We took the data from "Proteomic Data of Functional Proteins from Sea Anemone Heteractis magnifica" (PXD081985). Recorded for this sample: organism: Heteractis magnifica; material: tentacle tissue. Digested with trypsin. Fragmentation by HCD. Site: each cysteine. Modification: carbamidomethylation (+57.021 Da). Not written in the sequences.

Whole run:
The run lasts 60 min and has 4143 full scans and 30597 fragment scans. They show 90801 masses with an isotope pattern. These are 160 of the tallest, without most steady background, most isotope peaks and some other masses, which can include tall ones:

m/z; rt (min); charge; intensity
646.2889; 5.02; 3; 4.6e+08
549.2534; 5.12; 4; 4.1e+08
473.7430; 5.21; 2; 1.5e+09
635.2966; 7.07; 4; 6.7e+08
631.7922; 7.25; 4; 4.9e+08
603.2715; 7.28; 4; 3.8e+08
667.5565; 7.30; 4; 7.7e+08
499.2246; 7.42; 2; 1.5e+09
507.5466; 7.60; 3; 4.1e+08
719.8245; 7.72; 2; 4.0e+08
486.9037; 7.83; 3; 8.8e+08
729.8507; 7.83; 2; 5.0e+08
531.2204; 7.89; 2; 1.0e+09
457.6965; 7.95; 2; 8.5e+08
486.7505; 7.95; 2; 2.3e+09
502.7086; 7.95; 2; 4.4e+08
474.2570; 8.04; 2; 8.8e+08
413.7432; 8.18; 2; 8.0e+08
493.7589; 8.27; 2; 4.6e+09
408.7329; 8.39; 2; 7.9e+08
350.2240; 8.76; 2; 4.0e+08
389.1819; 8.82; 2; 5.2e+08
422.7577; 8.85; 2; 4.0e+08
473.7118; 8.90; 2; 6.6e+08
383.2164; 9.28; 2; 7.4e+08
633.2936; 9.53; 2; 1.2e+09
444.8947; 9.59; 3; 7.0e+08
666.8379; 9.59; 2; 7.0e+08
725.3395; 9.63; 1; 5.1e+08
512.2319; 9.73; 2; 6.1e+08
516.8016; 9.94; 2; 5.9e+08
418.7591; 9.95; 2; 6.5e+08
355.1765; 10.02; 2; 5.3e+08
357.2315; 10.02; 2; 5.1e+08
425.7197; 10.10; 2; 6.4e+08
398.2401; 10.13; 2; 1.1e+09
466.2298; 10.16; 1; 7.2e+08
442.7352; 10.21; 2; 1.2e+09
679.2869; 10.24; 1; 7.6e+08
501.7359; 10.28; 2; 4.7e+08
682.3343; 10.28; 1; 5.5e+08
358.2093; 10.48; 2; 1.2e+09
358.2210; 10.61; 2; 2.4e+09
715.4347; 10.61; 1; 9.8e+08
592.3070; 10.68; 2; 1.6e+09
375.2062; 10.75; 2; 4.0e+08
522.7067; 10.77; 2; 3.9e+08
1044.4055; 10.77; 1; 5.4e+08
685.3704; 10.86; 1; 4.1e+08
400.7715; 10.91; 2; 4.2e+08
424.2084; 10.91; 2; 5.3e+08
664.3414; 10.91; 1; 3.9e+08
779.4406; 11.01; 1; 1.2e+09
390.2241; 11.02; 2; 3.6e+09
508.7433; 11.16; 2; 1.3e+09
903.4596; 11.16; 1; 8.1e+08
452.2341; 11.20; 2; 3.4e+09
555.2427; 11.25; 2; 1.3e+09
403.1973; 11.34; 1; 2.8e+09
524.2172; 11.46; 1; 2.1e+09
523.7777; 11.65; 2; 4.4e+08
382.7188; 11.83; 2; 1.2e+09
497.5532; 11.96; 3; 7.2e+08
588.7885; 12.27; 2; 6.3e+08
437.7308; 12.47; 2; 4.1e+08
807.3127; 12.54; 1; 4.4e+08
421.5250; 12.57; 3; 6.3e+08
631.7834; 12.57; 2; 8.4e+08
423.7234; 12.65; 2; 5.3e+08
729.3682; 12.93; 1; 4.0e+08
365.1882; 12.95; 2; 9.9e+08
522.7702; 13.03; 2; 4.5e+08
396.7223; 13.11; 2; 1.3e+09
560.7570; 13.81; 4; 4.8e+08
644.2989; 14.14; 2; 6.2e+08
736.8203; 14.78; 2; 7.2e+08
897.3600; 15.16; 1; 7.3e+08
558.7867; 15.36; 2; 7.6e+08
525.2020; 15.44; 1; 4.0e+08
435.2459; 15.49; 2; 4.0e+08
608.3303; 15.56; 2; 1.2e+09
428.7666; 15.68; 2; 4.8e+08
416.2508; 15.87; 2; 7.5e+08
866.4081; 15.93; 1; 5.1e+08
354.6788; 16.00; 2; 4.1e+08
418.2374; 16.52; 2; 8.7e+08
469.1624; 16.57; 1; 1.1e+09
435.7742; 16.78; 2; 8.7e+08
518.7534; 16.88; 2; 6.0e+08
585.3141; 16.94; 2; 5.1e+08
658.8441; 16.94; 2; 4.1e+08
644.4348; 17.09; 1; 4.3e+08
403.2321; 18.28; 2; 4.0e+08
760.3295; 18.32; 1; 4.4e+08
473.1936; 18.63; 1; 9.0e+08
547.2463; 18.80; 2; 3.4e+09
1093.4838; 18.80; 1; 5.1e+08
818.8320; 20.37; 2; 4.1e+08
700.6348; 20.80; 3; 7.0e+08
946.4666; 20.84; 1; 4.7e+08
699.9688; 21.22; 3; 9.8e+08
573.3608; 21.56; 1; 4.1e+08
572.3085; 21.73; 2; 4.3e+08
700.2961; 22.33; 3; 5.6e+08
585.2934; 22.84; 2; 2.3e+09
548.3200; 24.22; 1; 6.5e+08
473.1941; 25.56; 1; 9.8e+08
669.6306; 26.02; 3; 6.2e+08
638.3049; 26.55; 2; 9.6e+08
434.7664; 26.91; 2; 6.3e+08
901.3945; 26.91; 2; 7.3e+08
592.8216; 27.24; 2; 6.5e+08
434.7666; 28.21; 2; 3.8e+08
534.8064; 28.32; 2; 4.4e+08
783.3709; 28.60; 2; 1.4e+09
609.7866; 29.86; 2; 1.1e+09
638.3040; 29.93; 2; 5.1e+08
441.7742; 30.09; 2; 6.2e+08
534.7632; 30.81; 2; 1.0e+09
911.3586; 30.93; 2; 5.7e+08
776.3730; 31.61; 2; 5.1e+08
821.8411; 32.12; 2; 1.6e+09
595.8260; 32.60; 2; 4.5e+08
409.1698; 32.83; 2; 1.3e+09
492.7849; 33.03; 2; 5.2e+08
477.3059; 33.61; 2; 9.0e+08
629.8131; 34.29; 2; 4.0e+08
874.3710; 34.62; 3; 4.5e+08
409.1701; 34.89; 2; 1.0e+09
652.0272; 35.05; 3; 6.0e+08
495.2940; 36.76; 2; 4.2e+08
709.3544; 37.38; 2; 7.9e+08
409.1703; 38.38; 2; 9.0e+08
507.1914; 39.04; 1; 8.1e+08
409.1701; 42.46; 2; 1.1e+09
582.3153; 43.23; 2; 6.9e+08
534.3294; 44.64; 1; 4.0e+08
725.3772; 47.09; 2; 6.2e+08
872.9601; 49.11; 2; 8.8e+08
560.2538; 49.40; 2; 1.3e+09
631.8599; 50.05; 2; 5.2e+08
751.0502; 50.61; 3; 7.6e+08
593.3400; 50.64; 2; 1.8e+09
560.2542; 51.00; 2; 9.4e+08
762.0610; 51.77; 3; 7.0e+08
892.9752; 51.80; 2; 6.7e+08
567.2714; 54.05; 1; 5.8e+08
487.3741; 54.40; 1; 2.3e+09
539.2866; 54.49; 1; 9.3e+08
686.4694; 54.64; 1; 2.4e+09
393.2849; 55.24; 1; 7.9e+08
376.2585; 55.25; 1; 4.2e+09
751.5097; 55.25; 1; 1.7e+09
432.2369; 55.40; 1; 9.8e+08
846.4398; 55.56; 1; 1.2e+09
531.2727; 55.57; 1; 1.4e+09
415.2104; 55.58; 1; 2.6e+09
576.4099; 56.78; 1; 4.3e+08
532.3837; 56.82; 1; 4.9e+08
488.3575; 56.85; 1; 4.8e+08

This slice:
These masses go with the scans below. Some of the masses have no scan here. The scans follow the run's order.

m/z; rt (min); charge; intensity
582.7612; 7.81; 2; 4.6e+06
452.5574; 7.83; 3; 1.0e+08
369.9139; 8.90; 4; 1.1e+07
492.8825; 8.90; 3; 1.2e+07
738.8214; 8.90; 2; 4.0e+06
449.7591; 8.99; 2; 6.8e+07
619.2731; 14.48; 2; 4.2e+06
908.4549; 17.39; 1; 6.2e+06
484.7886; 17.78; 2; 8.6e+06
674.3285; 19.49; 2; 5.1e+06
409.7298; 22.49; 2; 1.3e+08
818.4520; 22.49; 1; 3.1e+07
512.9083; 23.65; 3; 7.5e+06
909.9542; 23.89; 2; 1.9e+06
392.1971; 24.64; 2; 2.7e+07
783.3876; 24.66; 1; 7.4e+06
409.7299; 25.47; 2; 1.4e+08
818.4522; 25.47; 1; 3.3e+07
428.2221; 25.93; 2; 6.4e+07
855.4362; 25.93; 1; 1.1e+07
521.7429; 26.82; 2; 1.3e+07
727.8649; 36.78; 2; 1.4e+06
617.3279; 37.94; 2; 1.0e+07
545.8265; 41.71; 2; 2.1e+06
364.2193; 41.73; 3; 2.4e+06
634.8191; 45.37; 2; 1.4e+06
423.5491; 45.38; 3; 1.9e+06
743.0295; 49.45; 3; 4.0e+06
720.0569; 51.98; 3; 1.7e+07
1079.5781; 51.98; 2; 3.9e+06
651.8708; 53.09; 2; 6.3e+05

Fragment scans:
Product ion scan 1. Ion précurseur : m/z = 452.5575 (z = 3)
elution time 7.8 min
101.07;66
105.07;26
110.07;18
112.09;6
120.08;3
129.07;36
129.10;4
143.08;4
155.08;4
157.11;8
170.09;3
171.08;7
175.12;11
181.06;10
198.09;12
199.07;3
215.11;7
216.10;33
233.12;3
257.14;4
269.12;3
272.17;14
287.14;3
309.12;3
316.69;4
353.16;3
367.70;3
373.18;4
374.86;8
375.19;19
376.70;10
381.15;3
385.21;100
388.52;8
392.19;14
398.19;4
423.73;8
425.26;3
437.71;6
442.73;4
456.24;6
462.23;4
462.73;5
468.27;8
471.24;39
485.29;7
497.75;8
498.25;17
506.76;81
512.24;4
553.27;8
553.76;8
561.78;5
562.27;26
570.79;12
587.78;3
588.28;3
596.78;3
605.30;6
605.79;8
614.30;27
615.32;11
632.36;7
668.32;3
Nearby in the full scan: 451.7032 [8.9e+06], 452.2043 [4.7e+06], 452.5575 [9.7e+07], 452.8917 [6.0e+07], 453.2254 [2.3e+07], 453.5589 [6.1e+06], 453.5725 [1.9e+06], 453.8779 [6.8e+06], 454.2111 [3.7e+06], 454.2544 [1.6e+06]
Candidate peptides:
- GASQAGDHFGRPR 0.99
Annotated peaks:
ion	m/z
a2	101.07
imm. H	110.07
imm. R-NH3	112.09
imm. F	120.08
b2	129.07
y1-H2O	157.11
y1	175.12
b3-H2O	198.09
b3	216.10
int. ASQ-H2O	269.12
y2	272.17
int. ASQ	287.14
y5^2	316.69
y6-NH3^2	376.70
int. AGDH	381.15
y6^2	385.21
y7^2	442.73
y8-H2O^2	462.23
y8-NH3^2	462.73
y4-NH3	468.27
y8^2	471.24
y4	485.29
y9-H2O^2	497.75
y9-NH3^2	498.25
y9^2	506.76
y10-H2O^2	561.78
y10-NH3^2	562.27
y10^2	570.79
y11-H2O^2	605.30
y11-NH3^2	605.79
y11^2	614.30
y5	632.36

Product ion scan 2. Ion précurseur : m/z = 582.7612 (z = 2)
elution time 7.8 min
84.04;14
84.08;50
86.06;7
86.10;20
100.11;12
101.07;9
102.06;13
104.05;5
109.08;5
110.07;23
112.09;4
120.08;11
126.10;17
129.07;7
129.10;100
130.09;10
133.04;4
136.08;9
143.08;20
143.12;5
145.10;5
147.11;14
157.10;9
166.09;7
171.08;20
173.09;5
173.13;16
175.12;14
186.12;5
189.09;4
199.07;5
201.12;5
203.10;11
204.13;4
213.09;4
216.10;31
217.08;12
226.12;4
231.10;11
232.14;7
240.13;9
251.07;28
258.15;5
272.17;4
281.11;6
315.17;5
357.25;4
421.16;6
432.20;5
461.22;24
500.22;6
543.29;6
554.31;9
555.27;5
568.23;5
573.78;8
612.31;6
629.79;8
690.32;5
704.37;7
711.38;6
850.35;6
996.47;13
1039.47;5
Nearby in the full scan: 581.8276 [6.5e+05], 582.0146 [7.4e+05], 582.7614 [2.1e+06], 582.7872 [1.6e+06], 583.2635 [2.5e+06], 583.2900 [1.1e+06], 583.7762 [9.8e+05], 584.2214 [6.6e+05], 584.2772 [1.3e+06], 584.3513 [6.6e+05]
Candidate peptides:
- TNVCTQPCGK 0.90
Annotated peaks:
ion	m/z
imm. Q-NH3	84.04
imm. K-NH3	84.08
imm. Q	101.07
y1-H2O	129.10
y1-NH3	130.09
imm. C(cam)	133.04
y1	147.11
y2-H2O	186.12
b2-NH3	199.07
y2	204.13
b2	216.10
b3	315.17
y4	461.22
y6	690.32
y7	850.35

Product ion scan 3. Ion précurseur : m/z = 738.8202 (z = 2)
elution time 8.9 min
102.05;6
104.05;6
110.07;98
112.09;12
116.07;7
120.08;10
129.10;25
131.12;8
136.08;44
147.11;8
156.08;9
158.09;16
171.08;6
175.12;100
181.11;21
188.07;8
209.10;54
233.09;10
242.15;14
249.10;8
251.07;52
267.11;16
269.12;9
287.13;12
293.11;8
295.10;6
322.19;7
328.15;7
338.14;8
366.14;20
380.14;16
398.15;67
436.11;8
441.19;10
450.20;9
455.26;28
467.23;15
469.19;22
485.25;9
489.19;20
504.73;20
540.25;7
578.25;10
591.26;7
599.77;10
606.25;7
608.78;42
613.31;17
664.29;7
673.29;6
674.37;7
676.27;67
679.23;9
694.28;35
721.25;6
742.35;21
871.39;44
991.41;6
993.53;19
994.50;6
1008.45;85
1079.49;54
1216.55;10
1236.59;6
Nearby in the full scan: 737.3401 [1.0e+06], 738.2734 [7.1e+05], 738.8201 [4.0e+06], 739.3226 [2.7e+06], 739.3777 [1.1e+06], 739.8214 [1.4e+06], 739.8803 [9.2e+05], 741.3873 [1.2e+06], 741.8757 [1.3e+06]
Candidate peptides:
- MEHAHEEQYFR 0.99
Annotated peaks:
ion	m/z
imm. E	102.05
imm. M	104.05
imm. H	110.07
imm. R-NH3	112.09
imm. F	120.08
imm. Y	136.08
y1-NH3	158.09
y1	175.12
int. HA-CO	181.11
int. HA	209.10
a2	233.09
int. EH-H2O	249.10
int. EH	267.11
y2	322.19
int. EHA	338.14
b3-H2O	380.14
b3	398.15
a4	441.19
b4	469.19
y3	485.25
y7^2	504.73
y8^2	540.25
a5	578.25
y9-H2O^2	599.77
b5	606.25
y9^2	608.78
y4	613.31
y10-H2O^2	664.29
y10^2	673.29
y5	742.35
y6	871.39
y7	1008.45
y8	1079.49
y9	1216.55

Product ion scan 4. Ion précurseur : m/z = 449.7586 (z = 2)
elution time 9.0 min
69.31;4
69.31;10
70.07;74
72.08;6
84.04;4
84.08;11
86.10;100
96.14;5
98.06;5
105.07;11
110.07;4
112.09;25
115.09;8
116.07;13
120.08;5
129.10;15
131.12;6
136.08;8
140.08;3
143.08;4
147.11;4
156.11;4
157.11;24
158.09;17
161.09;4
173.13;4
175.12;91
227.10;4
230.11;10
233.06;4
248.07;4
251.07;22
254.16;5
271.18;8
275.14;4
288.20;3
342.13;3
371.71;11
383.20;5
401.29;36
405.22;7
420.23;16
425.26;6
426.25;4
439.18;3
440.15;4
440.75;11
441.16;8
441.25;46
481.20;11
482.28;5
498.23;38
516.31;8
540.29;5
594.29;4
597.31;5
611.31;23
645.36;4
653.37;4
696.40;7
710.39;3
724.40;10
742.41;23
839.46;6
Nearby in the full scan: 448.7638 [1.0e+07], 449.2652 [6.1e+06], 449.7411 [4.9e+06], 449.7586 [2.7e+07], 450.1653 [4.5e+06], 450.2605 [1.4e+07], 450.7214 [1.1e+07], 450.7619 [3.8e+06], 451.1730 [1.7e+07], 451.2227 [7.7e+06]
Candidate peptides:
- RPEDLIR 0.50
- RPEDILR 0.50
The I/L forms fit the peaks equally well.
Annotated peaks, taking the likeliest candidate:
ion	m/z
imm. P	70.07
imm. E-H2O	84.04
imm. L/I	86.10
imm. R-NH3	112.09
y1-H2O	157.11
y1-NH3	158.09
y1	175.12
int. PE	227.10
b2	254.16
y2-NH3	271.18
y2	288.20
int. PED	342.13
y6^2	371.71
b3	383.20
y3	401.29
precursor-H2O^2	440.75
precursor-NH3^2	441.25
b4-NH3	481.20
b4	498.23
y4	516.31
b5-NH3	594.29
b5	611.31
y5	645.36
a6	696.40
b6	724.40
y6	742.41

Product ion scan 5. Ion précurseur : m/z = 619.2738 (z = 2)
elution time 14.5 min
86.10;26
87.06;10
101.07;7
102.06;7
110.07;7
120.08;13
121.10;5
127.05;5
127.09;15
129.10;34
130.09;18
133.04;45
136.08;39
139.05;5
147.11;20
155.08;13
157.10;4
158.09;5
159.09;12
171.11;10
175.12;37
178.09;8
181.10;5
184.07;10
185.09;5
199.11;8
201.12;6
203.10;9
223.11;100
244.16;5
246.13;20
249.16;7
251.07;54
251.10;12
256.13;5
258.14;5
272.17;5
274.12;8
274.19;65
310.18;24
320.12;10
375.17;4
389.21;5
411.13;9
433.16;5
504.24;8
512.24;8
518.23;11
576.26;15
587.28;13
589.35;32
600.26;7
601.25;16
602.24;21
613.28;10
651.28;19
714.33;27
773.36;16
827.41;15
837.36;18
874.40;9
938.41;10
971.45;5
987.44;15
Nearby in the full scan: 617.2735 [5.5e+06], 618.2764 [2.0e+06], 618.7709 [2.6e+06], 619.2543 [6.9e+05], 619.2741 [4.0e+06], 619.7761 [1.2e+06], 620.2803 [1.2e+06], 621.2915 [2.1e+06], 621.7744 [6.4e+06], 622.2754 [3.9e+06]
Candidate peptides:
- SYCLTTSDYK 0.99
Annotated peaks:
ion	m/z
imm. L/I	86.10
y1-H2O	129.10
y1-NH3	130.09
imm. C(cam)	133.04
imm. Y	136.08
y1	147.11
a2	223.11
b2	251.10
y2	310.18
int. CLT	375.17
b3	411.13
y4	512.24
y5	613.28
y6	714.33
y7	827.41
y8	987.44

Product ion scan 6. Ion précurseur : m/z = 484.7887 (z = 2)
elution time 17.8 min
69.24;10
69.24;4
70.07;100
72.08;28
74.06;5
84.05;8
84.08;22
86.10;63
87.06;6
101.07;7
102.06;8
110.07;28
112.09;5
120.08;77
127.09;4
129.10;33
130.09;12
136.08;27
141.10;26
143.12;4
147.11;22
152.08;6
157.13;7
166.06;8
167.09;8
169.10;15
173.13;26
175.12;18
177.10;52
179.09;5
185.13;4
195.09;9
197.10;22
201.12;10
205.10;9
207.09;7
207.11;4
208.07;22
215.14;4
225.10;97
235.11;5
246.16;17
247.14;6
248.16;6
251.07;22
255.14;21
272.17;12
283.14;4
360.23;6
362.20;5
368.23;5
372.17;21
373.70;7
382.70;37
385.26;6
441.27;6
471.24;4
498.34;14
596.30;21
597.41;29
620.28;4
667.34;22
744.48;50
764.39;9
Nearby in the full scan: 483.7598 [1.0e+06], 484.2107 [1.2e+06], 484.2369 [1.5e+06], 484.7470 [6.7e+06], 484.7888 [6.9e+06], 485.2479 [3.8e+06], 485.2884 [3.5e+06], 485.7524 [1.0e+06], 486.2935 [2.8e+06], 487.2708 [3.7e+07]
Candidate peptides:
- SHFVILPR 0.98
Annotated peaks:
ion	m/z
imm. P	70.07
imm. V	72.08
imm. L/I	86.10
imm. H	110.07
imm. R-NH3	112.09
imm. F	120.08
y1	175.12
a2	197.10
b2-H2O	207.09
b2	225.10
int. FV	247.14
y2-NH3	255.14
y2	272.17
int. FVI	360.23
y3-NH3	368.23
b3	372.17
y3	385.26
y7^2	441.27
b4	471.24
y4	498.34
y5	597.41
y6	744.48

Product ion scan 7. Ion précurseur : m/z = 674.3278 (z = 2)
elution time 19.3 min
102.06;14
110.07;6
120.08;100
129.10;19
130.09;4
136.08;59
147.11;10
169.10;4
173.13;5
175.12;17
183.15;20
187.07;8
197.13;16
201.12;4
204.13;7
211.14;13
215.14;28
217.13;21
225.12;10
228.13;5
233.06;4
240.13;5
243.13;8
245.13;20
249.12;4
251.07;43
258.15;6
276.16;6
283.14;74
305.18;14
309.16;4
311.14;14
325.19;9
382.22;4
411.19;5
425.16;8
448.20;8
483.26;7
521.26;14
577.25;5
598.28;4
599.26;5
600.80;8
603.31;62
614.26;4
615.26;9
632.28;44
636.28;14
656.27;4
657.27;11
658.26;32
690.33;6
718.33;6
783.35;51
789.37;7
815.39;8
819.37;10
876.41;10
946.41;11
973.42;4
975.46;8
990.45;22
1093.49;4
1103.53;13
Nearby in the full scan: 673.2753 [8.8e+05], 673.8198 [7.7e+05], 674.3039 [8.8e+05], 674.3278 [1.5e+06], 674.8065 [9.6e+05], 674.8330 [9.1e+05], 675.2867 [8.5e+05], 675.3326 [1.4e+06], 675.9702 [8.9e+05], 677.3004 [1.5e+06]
Candidate peptides:
- FPLNSADPTTER 0.90
Annotated peaks:
ion	m/z
imm. E	102.06
imm. F	120.08
y1	175.12
a2	217.13
b2	245.13
int. PLN	325.19
int. PLNSA	483.26
int. PLNSAD	598.28
y11^2	600.80
y5	603.31
y6	718.33
y7	789.37
y8	876.41
y9-NH3	973.42
y9	990.45
y10	1103.53

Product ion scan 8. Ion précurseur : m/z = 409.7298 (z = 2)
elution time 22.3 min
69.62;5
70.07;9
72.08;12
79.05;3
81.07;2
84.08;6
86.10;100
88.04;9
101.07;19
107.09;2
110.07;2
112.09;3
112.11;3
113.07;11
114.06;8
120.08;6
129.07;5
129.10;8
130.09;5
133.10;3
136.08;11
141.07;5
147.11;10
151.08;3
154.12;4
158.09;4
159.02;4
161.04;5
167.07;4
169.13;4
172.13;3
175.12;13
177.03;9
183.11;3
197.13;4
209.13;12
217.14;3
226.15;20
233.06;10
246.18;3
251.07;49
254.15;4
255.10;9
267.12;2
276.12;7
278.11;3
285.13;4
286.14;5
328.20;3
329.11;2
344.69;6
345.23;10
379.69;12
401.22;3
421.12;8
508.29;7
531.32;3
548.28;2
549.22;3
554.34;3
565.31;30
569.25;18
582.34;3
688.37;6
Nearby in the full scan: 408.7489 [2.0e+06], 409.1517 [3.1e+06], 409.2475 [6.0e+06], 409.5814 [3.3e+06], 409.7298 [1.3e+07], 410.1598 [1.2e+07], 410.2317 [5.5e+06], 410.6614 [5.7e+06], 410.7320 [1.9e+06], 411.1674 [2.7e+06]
Candidate peptides:
- [+26.0157]-NLGYGLR 0.90
Annotated peaks:
ion	m/z
imm. L/I	86.10
imm. R-NH3	112.09
a1	113.07
imm. Y	136.08
b1	141.07
y1-NH3	158.09
y1	175.12
a2	226.15
b2	254.15
int. GYG	278.11
y3-NH3	328.20
y3	345.23
precursor-NH3^2	401.22
y4	508.29
y5-NH3	548.28
y5	565.31

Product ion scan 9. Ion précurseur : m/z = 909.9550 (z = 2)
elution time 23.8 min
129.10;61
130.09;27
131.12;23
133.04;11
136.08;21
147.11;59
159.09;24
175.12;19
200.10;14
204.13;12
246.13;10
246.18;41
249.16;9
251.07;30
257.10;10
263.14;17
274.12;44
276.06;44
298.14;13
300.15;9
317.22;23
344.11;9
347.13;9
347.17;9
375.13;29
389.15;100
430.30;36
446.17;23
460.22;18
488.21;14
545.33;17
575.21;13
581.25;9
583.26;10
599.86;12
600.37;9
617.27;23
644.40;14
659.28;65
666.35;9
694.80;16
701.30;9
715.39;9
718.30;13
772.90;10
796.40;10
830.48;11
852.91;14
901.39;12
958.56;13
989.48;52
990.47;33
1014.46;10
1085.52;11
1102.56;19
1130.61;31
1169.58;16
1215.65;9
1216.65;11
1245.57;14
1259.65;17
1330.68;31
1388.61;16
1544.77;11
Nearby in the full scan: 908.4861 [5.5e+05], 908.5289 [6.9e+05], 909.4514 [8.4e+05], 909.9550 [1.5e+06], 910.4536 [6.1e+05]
Candidate peptides:
- ICDVAEGDKADVDLAVK via the M+1 peak 0.99
Annotated peaks:
ion	m/z
y1-H2O	129.10
y1-NH3	130.09
imm. C(cam)	133.04
y1	147.11
a2	246.13
y2	246.18
b2	274.12
int. CD	276.06
int. VAE	300.15
y3	317.22
int. CDV	375.13
b3	389.15
y4	430.30
int. CDVA	446.17
a4	460.22
b4	488.21
y5	545.33
y6	644.40
b13^2	694.80
y14^2	715.39
y15^2	772.90
y16^2	852.91
y9	958.56
y11	1130.61
y12	1259.65
y13	1330.68
b13	1388.61
y15	1544.77

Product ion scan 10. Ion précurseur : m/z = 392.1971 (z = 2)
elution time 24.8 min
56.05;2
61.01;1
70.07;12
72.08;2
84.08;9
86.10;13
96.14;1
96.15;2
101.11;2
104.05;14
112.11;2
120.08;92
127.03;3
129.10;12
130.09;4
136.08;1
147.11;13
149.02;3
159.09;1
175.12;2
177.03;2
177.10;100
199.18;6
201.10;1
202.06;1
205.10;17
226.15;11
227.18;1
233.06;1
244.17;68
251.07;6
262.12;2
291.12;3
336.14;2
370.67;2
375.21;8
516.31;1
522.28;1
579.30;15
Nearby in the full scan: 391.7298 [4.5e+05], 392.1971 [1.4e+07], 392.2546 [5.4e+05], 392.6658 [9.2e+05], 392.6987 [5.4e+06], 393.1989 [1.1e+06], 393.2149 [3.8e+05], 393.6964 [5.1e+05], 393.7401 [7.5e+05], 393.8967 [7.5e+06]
Candidate peptides:
- GFGFMPK 0.98
Annotated peaks:
ion	m/z
imm. P	70.07
imm. K-NH3	84.08
imm. K	101.11
imm. M	104.05
imm. F	120.08
y1-H2O	129.10
y1-NH3	130.09
y1	147.11
a2	177.10
b2	205.10
y2-H2O	226.15
y2	244.17
b3	262.12
int. GFM	336.14
y3	375.21
y4	522.28
y5	579.30

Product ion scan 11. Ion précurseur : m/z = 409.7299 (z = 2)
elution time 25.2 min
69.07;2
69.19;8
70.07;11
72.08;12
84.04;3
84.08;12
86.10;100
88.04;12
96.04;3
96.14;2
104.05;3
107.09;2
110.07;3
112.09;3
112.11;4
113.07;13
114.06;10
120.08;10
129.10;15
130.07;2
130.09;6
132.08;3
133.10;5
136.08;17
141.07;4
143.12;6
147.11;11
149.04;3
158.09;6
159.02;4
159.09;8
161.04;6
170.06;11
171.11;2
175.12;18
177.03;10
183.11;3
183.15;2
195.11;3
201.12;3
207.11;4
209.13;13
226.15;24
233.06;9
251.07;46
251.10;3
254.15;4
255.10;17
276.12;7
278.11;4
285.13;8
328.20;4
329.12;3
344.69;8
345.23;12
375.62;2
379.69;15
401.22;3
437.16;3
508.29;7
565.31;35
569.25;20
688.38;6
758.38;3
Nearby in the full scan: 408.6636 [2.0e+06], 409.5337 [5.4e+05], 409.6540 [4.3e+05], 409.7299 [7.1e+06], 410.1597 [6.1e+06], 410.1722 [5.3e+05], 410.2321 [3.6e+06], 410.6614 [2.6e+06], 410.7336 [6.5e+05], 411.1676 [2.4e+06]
Same precursor as scan 8, but 3 min later. Shared peaks include scan 8's b1, b2, y1, y3, y4 and y5.
Candidate peptides:
- [+26.0157]-NLGYGLR 0.90
Annotated peaks:
ion	m/z
imm. L/I	86.10
imm. R-NH3	112.09
a1	113.07
imm. Y	136.08
b1	141.07
y1-NH3	158.09
y1	175.12
a2	226.15
b2	254.15
int. GYG	278.11
y3-NH3	328.20
y3	345.23
precursor-NH3^2	401.22
y4	508.29
y5	565.31

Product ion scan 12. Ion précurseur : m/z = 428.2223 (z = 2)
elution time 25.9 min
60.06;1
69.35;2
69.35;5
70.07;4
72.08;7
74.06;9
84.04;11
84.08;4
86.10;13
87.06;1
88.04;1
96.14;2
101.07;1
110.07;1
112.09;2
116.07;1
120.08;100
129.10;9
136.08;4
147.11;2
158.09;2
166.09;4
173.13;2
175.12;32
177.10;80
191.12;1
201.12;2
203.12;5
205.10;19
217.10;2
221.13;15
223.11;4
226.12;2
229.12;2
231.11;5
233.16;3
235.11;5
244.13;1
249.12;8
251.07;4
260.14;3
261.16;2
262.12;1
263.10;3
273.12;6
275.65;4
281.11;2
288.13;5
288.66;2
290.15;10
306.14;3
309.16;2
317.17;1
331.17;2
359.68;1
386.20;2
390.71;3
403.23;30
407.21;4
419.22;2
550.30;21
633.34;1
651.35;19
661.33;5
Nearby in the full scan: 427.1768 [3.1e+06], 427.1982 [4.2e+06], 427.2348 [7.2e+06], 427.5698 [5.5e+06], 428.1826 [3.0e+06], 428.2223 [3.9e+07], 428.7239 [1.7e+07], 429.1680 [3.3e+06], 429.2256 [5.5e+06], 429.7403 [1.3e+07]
Candidate peptides:
- GFTFIDR 0.98
Annotated peaks:
ion	m/z
imm. T	74.06
imm. L/I	86.10
imm. D	88.04
imm. R-NH3	112.09
imm. F	120.08
y1-NH3	158.09
y1	175.12
a2	177.10
int. ID-CO	201.12
b2	205.10
int. FT-CO	221.13
int. ID	229.12
int. FT-H2O	231.11
int. FT	249.12
y2-NH3	273.12
y4^2	275.65
b3-H2O	288.13
y2	290.15
b3	306.14
y5-H2O^2	317.17
y3-NH3	386.20
y6-H2O^2	390.71
y3	403.23
precursor-H2O^2	419.22
y4	550.30
y5	651.35

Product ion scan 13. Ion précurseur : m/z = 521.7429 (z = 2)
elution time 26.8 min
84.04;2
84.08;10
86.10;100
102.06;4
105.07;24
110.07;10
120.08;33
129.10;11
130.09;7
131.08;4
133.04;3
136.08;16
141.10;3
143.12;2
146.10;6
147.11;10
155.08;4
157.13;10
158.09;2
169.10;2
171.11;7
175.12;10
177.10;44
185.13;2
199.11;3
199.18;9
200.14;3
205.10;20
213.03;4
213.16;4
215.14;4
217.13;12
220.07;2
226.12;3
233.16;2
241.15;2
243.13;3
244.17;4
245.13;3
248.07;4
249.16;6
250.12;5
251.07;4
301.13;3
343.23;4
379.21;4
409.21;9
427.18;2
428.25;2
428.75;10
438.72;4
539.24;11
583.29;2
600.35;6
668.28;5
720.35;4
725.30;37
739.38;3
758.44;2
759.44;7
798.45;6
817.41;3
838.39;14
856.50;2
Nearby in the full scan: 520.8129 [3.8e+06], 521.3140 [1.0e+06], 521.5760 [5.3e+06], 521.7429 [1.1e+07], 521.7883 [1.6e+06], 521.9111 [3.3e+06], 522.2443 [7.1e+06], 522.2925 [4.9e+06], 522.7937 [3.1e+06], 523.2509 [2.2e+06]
Candidate peptides:
- GFLGECGFR 0.99
Annotated peaks:
ion	m/z
imm. E-H2O	84.04
imm. L/I	86.10
imm. E	102.06
imm. F	120.08
imm. C(cam)	133.04
int. LG-CO	143.12
y1-NH3	158.09
int. LG	171.11
y1	175.12
a2	177.10
b2	205.10
y3	379.21
y4	539.24
y5	668.28
y6	725.30
y7	838.39

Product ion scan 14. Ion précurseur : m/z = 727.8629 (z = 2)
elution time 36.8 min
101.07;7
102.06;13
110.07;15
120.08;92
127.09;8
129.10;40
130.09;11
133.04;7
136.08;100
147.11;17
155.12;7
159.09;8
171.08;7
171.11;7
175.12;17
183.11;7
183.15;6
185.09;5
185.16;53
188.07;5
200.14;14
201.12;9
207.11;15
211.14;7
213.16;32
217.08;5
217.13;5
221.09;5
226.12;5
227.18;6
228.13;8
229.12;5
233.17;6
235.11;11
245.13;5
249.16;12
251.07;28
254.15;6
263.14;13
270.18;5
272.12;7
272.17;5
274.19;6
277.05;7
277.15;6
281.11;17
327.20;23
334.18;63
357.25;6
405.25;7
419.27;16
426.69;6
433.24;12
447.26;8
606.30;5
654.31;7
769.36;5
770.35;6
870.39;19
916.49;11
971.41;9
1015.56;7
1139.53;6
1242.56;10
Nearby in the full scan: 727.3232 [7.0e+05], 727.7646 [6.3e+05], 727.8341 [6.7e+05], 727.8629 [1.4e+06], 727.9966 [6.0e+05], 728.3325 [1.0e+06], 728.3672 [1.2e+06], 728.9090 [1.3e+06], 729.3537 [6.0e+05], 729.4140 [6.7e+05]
Candidate peptides:
- VIGTLSNMEEFSK 0.90
Annotated peaks:
ion	m/z
imm. E	102.06
imm. F	120.08
y1-H2O	129.10
y1-NH3	130.09
y1	147.11
a2	185.16
b2	213.16
b3	270.18
y8	971.41
y11	1242.56

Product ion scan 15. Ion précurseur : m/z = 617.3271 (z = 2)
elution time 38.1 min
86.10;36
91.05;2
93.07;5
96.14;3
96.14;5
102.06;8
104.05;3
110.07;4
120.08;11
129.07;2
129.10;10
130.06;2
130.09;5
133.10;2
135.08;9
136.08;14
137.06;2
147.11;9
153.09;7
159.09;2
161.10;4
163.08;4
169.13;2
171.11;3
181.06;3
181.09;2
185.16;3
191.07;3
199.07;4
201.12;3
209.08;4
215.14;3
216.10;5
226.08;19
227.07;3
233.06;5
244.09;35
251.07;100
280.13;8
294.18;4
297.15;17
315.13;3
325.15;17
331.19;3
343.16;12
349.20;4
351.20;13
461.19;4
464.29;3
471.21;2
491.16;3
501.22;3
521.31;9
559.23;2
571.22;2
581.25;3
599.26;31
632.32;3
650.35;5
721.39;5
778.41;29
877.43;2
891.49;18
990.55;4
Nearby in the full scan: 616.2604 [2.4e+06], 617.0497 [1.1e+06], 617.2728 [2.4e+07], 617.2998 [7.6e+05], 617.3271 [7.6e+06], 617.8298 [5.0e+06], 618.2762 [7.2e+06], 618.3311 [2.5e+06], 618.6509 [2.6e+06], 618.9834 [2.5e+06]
Candidate peptides:
- ENVLGAEGLGFK 0.99
Annotated peaks:
ion	m/z
imm. L/I	86.10
a1	102.06
imm. F	120.08
int. GA	129.07
y1-H2O	129.10
y1-NH3	130.09
y1	147.11
int. LG	171.11
a2	216.10
b2-H2O	226.08
b2-NH3	227.07
b2	244.09
y2	294.18
int. GAEG	315.13
b3-H2O	325.15
b3	343.16
y3	351.20
y4	464.29
y5	521.31
y6	650.35
y7	721.39
y8	778.41
y9	891.49

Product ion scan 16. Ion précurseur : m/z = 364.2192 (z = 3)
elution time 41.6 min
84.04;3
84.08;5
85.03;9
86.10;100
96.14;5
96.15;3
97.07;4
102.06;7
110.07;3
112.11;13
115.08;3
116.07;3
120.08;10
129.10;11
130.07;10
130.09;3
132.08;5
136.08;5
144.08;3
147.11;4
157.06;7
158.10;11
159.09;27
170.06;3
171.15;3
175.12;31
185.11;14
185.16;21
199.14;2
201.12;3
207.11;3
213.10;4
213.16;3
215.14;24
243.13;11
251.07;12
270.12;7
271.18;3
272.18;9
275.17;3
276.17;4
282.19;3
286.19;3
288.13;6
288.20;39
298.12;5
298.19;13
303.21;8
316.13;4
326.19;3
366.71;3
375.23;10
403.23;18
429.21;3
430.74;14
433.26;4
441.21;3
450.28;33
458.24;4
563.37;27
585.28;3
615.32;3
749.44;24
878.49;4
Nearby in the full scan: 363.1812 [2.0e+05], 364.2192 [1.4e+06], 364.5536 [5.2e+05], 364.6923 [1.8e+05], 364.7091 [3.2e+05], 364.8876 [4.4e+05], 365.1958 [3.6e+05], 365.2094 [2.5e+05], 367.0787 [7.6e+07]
Candidate peptides:
- VLEWIFKR 0.99
Annotated peaks:
ion	m/z
imm. E-H2O	84.04
imm. K-NH3	84.08
imm. L/I	86.10
imm. E	102.06
imm. F	120.08
imm. W	159.09
y1	175.12
a2	185.16
b2	213.16
int. LE-CO	215.14
int. LE	243.13
int. FK	276.17
y4^2	282.19
y2-NH3	286.19
int. EW-CO	288.13
int. EW-H2O	298.12
y2	303.21
int. EW	316.13
y5-NH3^2	366.71
y5^2	375.23
int. LEW	429.21
y6-H2O^2	430.74
y3-NH3	433.26
y3	450.28
y4	563.37
y5	749.44
y6	878.49

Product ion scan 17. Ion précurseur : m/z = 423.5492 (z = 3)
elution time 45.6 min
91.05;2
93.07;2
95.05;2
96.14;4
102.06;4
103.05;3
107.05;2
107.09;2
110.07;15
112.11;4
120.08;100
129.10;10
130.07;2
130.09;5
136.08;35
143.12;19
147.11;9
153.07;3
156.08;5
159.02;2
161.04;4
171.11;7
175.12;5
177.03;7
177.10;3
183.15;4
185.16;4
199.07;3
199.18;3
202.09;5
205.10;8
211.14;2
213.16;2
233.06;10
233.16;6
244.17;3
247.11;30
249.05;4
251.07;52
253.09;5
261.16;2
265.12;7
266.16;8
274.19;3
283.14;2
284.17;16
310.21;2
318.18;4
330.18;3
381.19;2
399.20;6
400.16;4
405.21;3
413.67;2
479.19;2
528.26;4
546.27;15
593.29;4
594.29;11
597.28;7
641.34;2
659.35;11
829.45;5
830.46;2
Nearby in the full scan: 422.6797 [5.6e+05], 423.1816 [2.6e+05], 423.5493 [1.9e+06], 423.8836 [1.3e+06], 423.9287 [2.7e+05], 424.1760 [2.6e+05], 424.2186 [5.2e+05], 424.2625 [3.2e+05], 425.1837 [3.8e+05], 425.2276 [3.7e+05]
Candidate peptides:
- EYFGLLFDHK 0.99
Annotated peaks:
ion	m/z
a1	102.06
imm. H	110.07
imm. F	120.08
y1-H2O	129.10
y1-NH3	130.09
imm. Y	136.08
int. GL-CO	143.12
y1	147.11
int. GL	171.11
int. FG-CO	177.10
int. FG	205.10
int. LF-CO	233.16
int. DH	253.09
int. LF	261.16
a2	265.12
y2-H2O	266.16
y2	284.17
int. FGL	318.18
y5^2	330.18
y3-H2O	381.19
y3	399.20
int. FDH	400.16
b4-H2O	479.19
y4-H2O	528.26
y4	546.27
y5-H2O	641.34
y5	659.35
y7	829.45

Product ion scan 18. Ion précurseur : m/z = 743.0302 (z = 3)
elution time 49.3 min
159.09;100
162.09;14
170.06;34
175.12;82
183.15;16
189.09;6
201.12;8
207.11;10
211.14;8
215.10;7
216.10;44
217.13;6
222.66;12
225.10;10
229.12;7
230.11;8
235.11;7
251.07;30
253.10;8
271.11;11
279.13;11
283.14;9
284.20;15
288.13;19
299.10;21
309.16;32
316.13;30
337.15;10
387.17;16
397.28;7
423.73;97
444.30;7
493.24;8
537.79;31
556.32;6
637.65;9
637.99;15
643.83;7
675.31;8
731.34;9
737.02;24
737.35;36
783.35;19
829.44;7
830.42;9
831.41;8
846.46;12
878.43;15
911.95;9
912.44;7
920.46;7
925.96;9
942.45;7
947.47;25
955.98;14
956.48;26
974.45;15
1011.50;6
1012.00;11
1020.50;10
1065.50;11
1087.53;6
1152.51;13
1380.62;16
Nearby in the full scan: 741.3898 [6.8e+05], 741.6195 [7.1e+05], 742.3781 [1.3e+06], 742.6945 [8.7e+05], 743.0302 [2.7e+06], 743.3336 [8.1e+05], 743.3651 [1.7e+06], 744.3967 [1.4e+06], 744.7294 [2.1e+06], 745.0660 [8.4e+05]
Candidate peptides:
- WEAYFSRPDIDSWELRR via the M+1 peak 0.99
Annotated peaks:
ion	m/z
imm. W	159.09
y1	175.12
int. DI-CO	201.12
int. AY-CO	207.11
y3^2	222.66
int. DI	229.12
int. AY	235.11
a2	288.13
b2	316.13
b3	387.17
y6^2	423.73
y3	444.30
y8^2	537.79
y4-NH3	556.32
y15^3	637.65
y15^3 isotope	637.99
y10^2	643.83
precursor-NH3^3	737.02
precursor-NH3^3 isotope	737.35
y6-NH3	829.44
y13-NH3^2	830.42
y6	846.46
y14-NH3^2	911.95
y14^2	920.46
y15-NH3^2	947.47
y15^2	955.98
y15^2 isotope	956.48
y16-H2O^2	1011.50
y16-H2O^2 isotope	1012.00
y16^2	1020.50
b9	1152.51
b11	1380.62

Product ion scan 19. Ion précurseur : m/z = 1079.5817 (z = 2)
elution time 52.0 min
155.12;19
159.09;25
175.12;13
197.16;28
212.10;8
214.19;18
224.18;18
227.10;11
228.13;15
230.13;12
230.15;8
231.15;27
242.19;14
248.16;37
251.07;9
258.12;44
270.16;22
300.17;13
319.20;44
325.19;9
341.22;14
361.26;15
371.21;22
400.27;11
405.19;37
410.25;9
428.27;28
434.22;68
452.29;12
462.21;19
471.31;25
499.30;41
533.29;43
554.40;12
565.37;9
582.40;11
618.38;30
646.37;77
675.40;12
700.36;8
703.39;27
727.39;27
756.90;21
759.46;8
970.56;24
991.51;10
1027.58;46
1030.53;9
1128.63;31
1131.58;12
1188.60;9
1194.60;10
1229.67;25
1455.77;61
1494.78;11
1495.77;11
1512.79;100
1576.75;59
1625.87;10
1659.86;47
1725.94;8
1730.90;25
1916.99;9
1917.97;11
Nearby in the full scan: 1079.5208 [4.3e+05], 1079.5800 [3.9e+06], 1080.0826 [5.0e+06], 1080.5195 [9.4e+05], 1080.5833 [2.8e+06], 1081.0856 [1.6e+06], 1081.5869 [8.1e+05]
Candidate peptides:
- KILNLPVEEMYTPPMNIR 0.90
Annotated peaks:
ion	m/z
y1	175.12
a2	214.19
b2-H2O	224.18
b2	242.19
b4-NH3	452.29
y4	533.29
a5	554.40
b5-NH3	565.37
b5	582.40
y6	727.39
y8	991.51
y13	1576.75
b14	1625.87

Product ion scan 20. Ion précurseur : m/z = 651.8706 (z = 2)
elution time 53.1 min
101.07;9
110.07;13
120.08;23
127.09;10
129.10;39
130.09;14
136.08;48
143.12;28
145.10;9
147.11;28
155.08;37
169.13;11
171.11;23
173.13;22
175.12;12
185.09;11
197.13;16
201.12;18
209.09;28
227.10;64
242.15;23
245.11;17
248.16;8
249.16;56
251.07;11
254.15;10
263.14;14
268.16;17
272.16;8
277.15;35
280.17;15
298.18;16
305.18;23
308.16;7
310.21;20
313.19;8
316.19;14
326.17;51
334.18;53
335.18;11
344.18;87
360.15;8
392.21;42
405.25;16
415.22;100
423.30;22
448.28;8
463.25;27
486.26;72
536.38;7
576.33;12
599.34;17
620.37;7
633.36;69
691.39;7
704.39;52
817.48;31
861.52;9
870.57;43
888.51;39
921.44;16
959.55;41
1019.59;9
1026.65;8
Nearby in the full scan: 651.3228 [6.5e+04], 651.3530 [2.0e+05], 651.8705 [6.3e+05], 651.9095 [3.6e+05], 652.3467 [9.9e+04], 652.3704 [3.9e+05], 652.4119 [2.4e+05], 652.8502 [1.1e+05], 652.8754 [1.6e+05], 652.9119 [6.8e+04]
Candidate peptides:
- [+42.0106]-TTVAALAGLASGTK 0.99
Annotated peaks:
ion	m/z
y1-H2O	129.10
y1-NH3	130.09
int. VA-CO	143.12
y1	147.11
int. VA	171.11
int. TV-CO	173.13
int. TV	201.12
b2-H2O	227.10
int. VAA	242.15
b2	245.11
y2	248.16
int. TVA-H2O	254.15
int. TVA	272.16
y3	305.18
int. ALAG	313.19
a3	316.19
b3-H2O	326.17
b3	344.18
y4	392.21
b4	415.22
y5	463.25
b5	486.26
y6	576.33
b6	599.34
y7	633.36
y8	704.39
y9	817.48
y10	888.51
y11	959.55

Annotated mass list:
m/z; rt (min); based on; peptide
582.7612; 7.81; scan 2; TNVCTQPCGK
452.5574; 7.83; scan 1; GASQAGDHFGRPR
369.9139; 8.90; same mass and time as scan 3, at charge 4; MEHAHEEQYFR
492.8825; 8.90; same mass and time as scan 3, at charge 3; MEHAHEEQYFR
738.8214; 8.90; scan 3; MEHAHEEQYFR
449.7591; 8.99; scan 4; RPEDLIR (I or L uncertain)
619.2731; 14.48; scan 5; SYCLTTSDYK
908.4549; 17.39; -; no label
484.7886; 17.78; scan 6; SHFVILPR
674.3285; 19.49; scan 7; FPLNSADPTTER
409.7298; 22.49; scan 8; [+26.0157]-NLGYGLR
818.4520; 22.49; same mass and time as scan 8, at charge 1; [+26.0157]-NLGYGLR
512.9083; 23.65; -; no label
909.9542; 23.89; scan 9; ICDVAEGDKADVDLAVK via the M+1 peak
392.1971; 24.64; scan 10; GFGFMPK
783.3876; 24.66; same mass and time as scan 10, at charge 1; GFGFMPK
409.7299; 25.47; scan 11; [+26.0157]-NLGYGLR
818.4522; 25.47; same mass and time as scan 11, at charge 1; [+26.0157]-NLGYGLR
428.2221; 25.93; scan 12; GFTFIDR
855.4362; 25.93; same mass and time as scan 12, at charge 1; GFTFIDR
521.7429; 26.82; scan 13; GFLGECGFR
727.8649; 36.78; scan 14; VIGTLSNMEEFSK
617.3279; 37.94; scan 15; ENVLGAEGLGFK
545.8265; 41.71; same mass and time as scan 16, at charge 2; VLEWIFKR
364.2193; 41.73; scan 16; VLEWIFKR
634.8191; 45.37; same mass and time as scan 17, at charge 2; EYFGLLFDHK
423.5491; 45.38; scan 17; EYFGLLFDHK
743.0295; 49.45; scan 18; WEAYFSRPDIDSWELRR via the M+1 peak
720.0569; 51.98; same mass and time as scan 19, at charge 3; KILNLPVEEMYTPPMNIR
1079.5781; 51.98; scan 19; KILNLPVEEMYTPPMNIR
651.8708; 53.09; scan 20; [+42.0106]-TTVAALAGLASGTK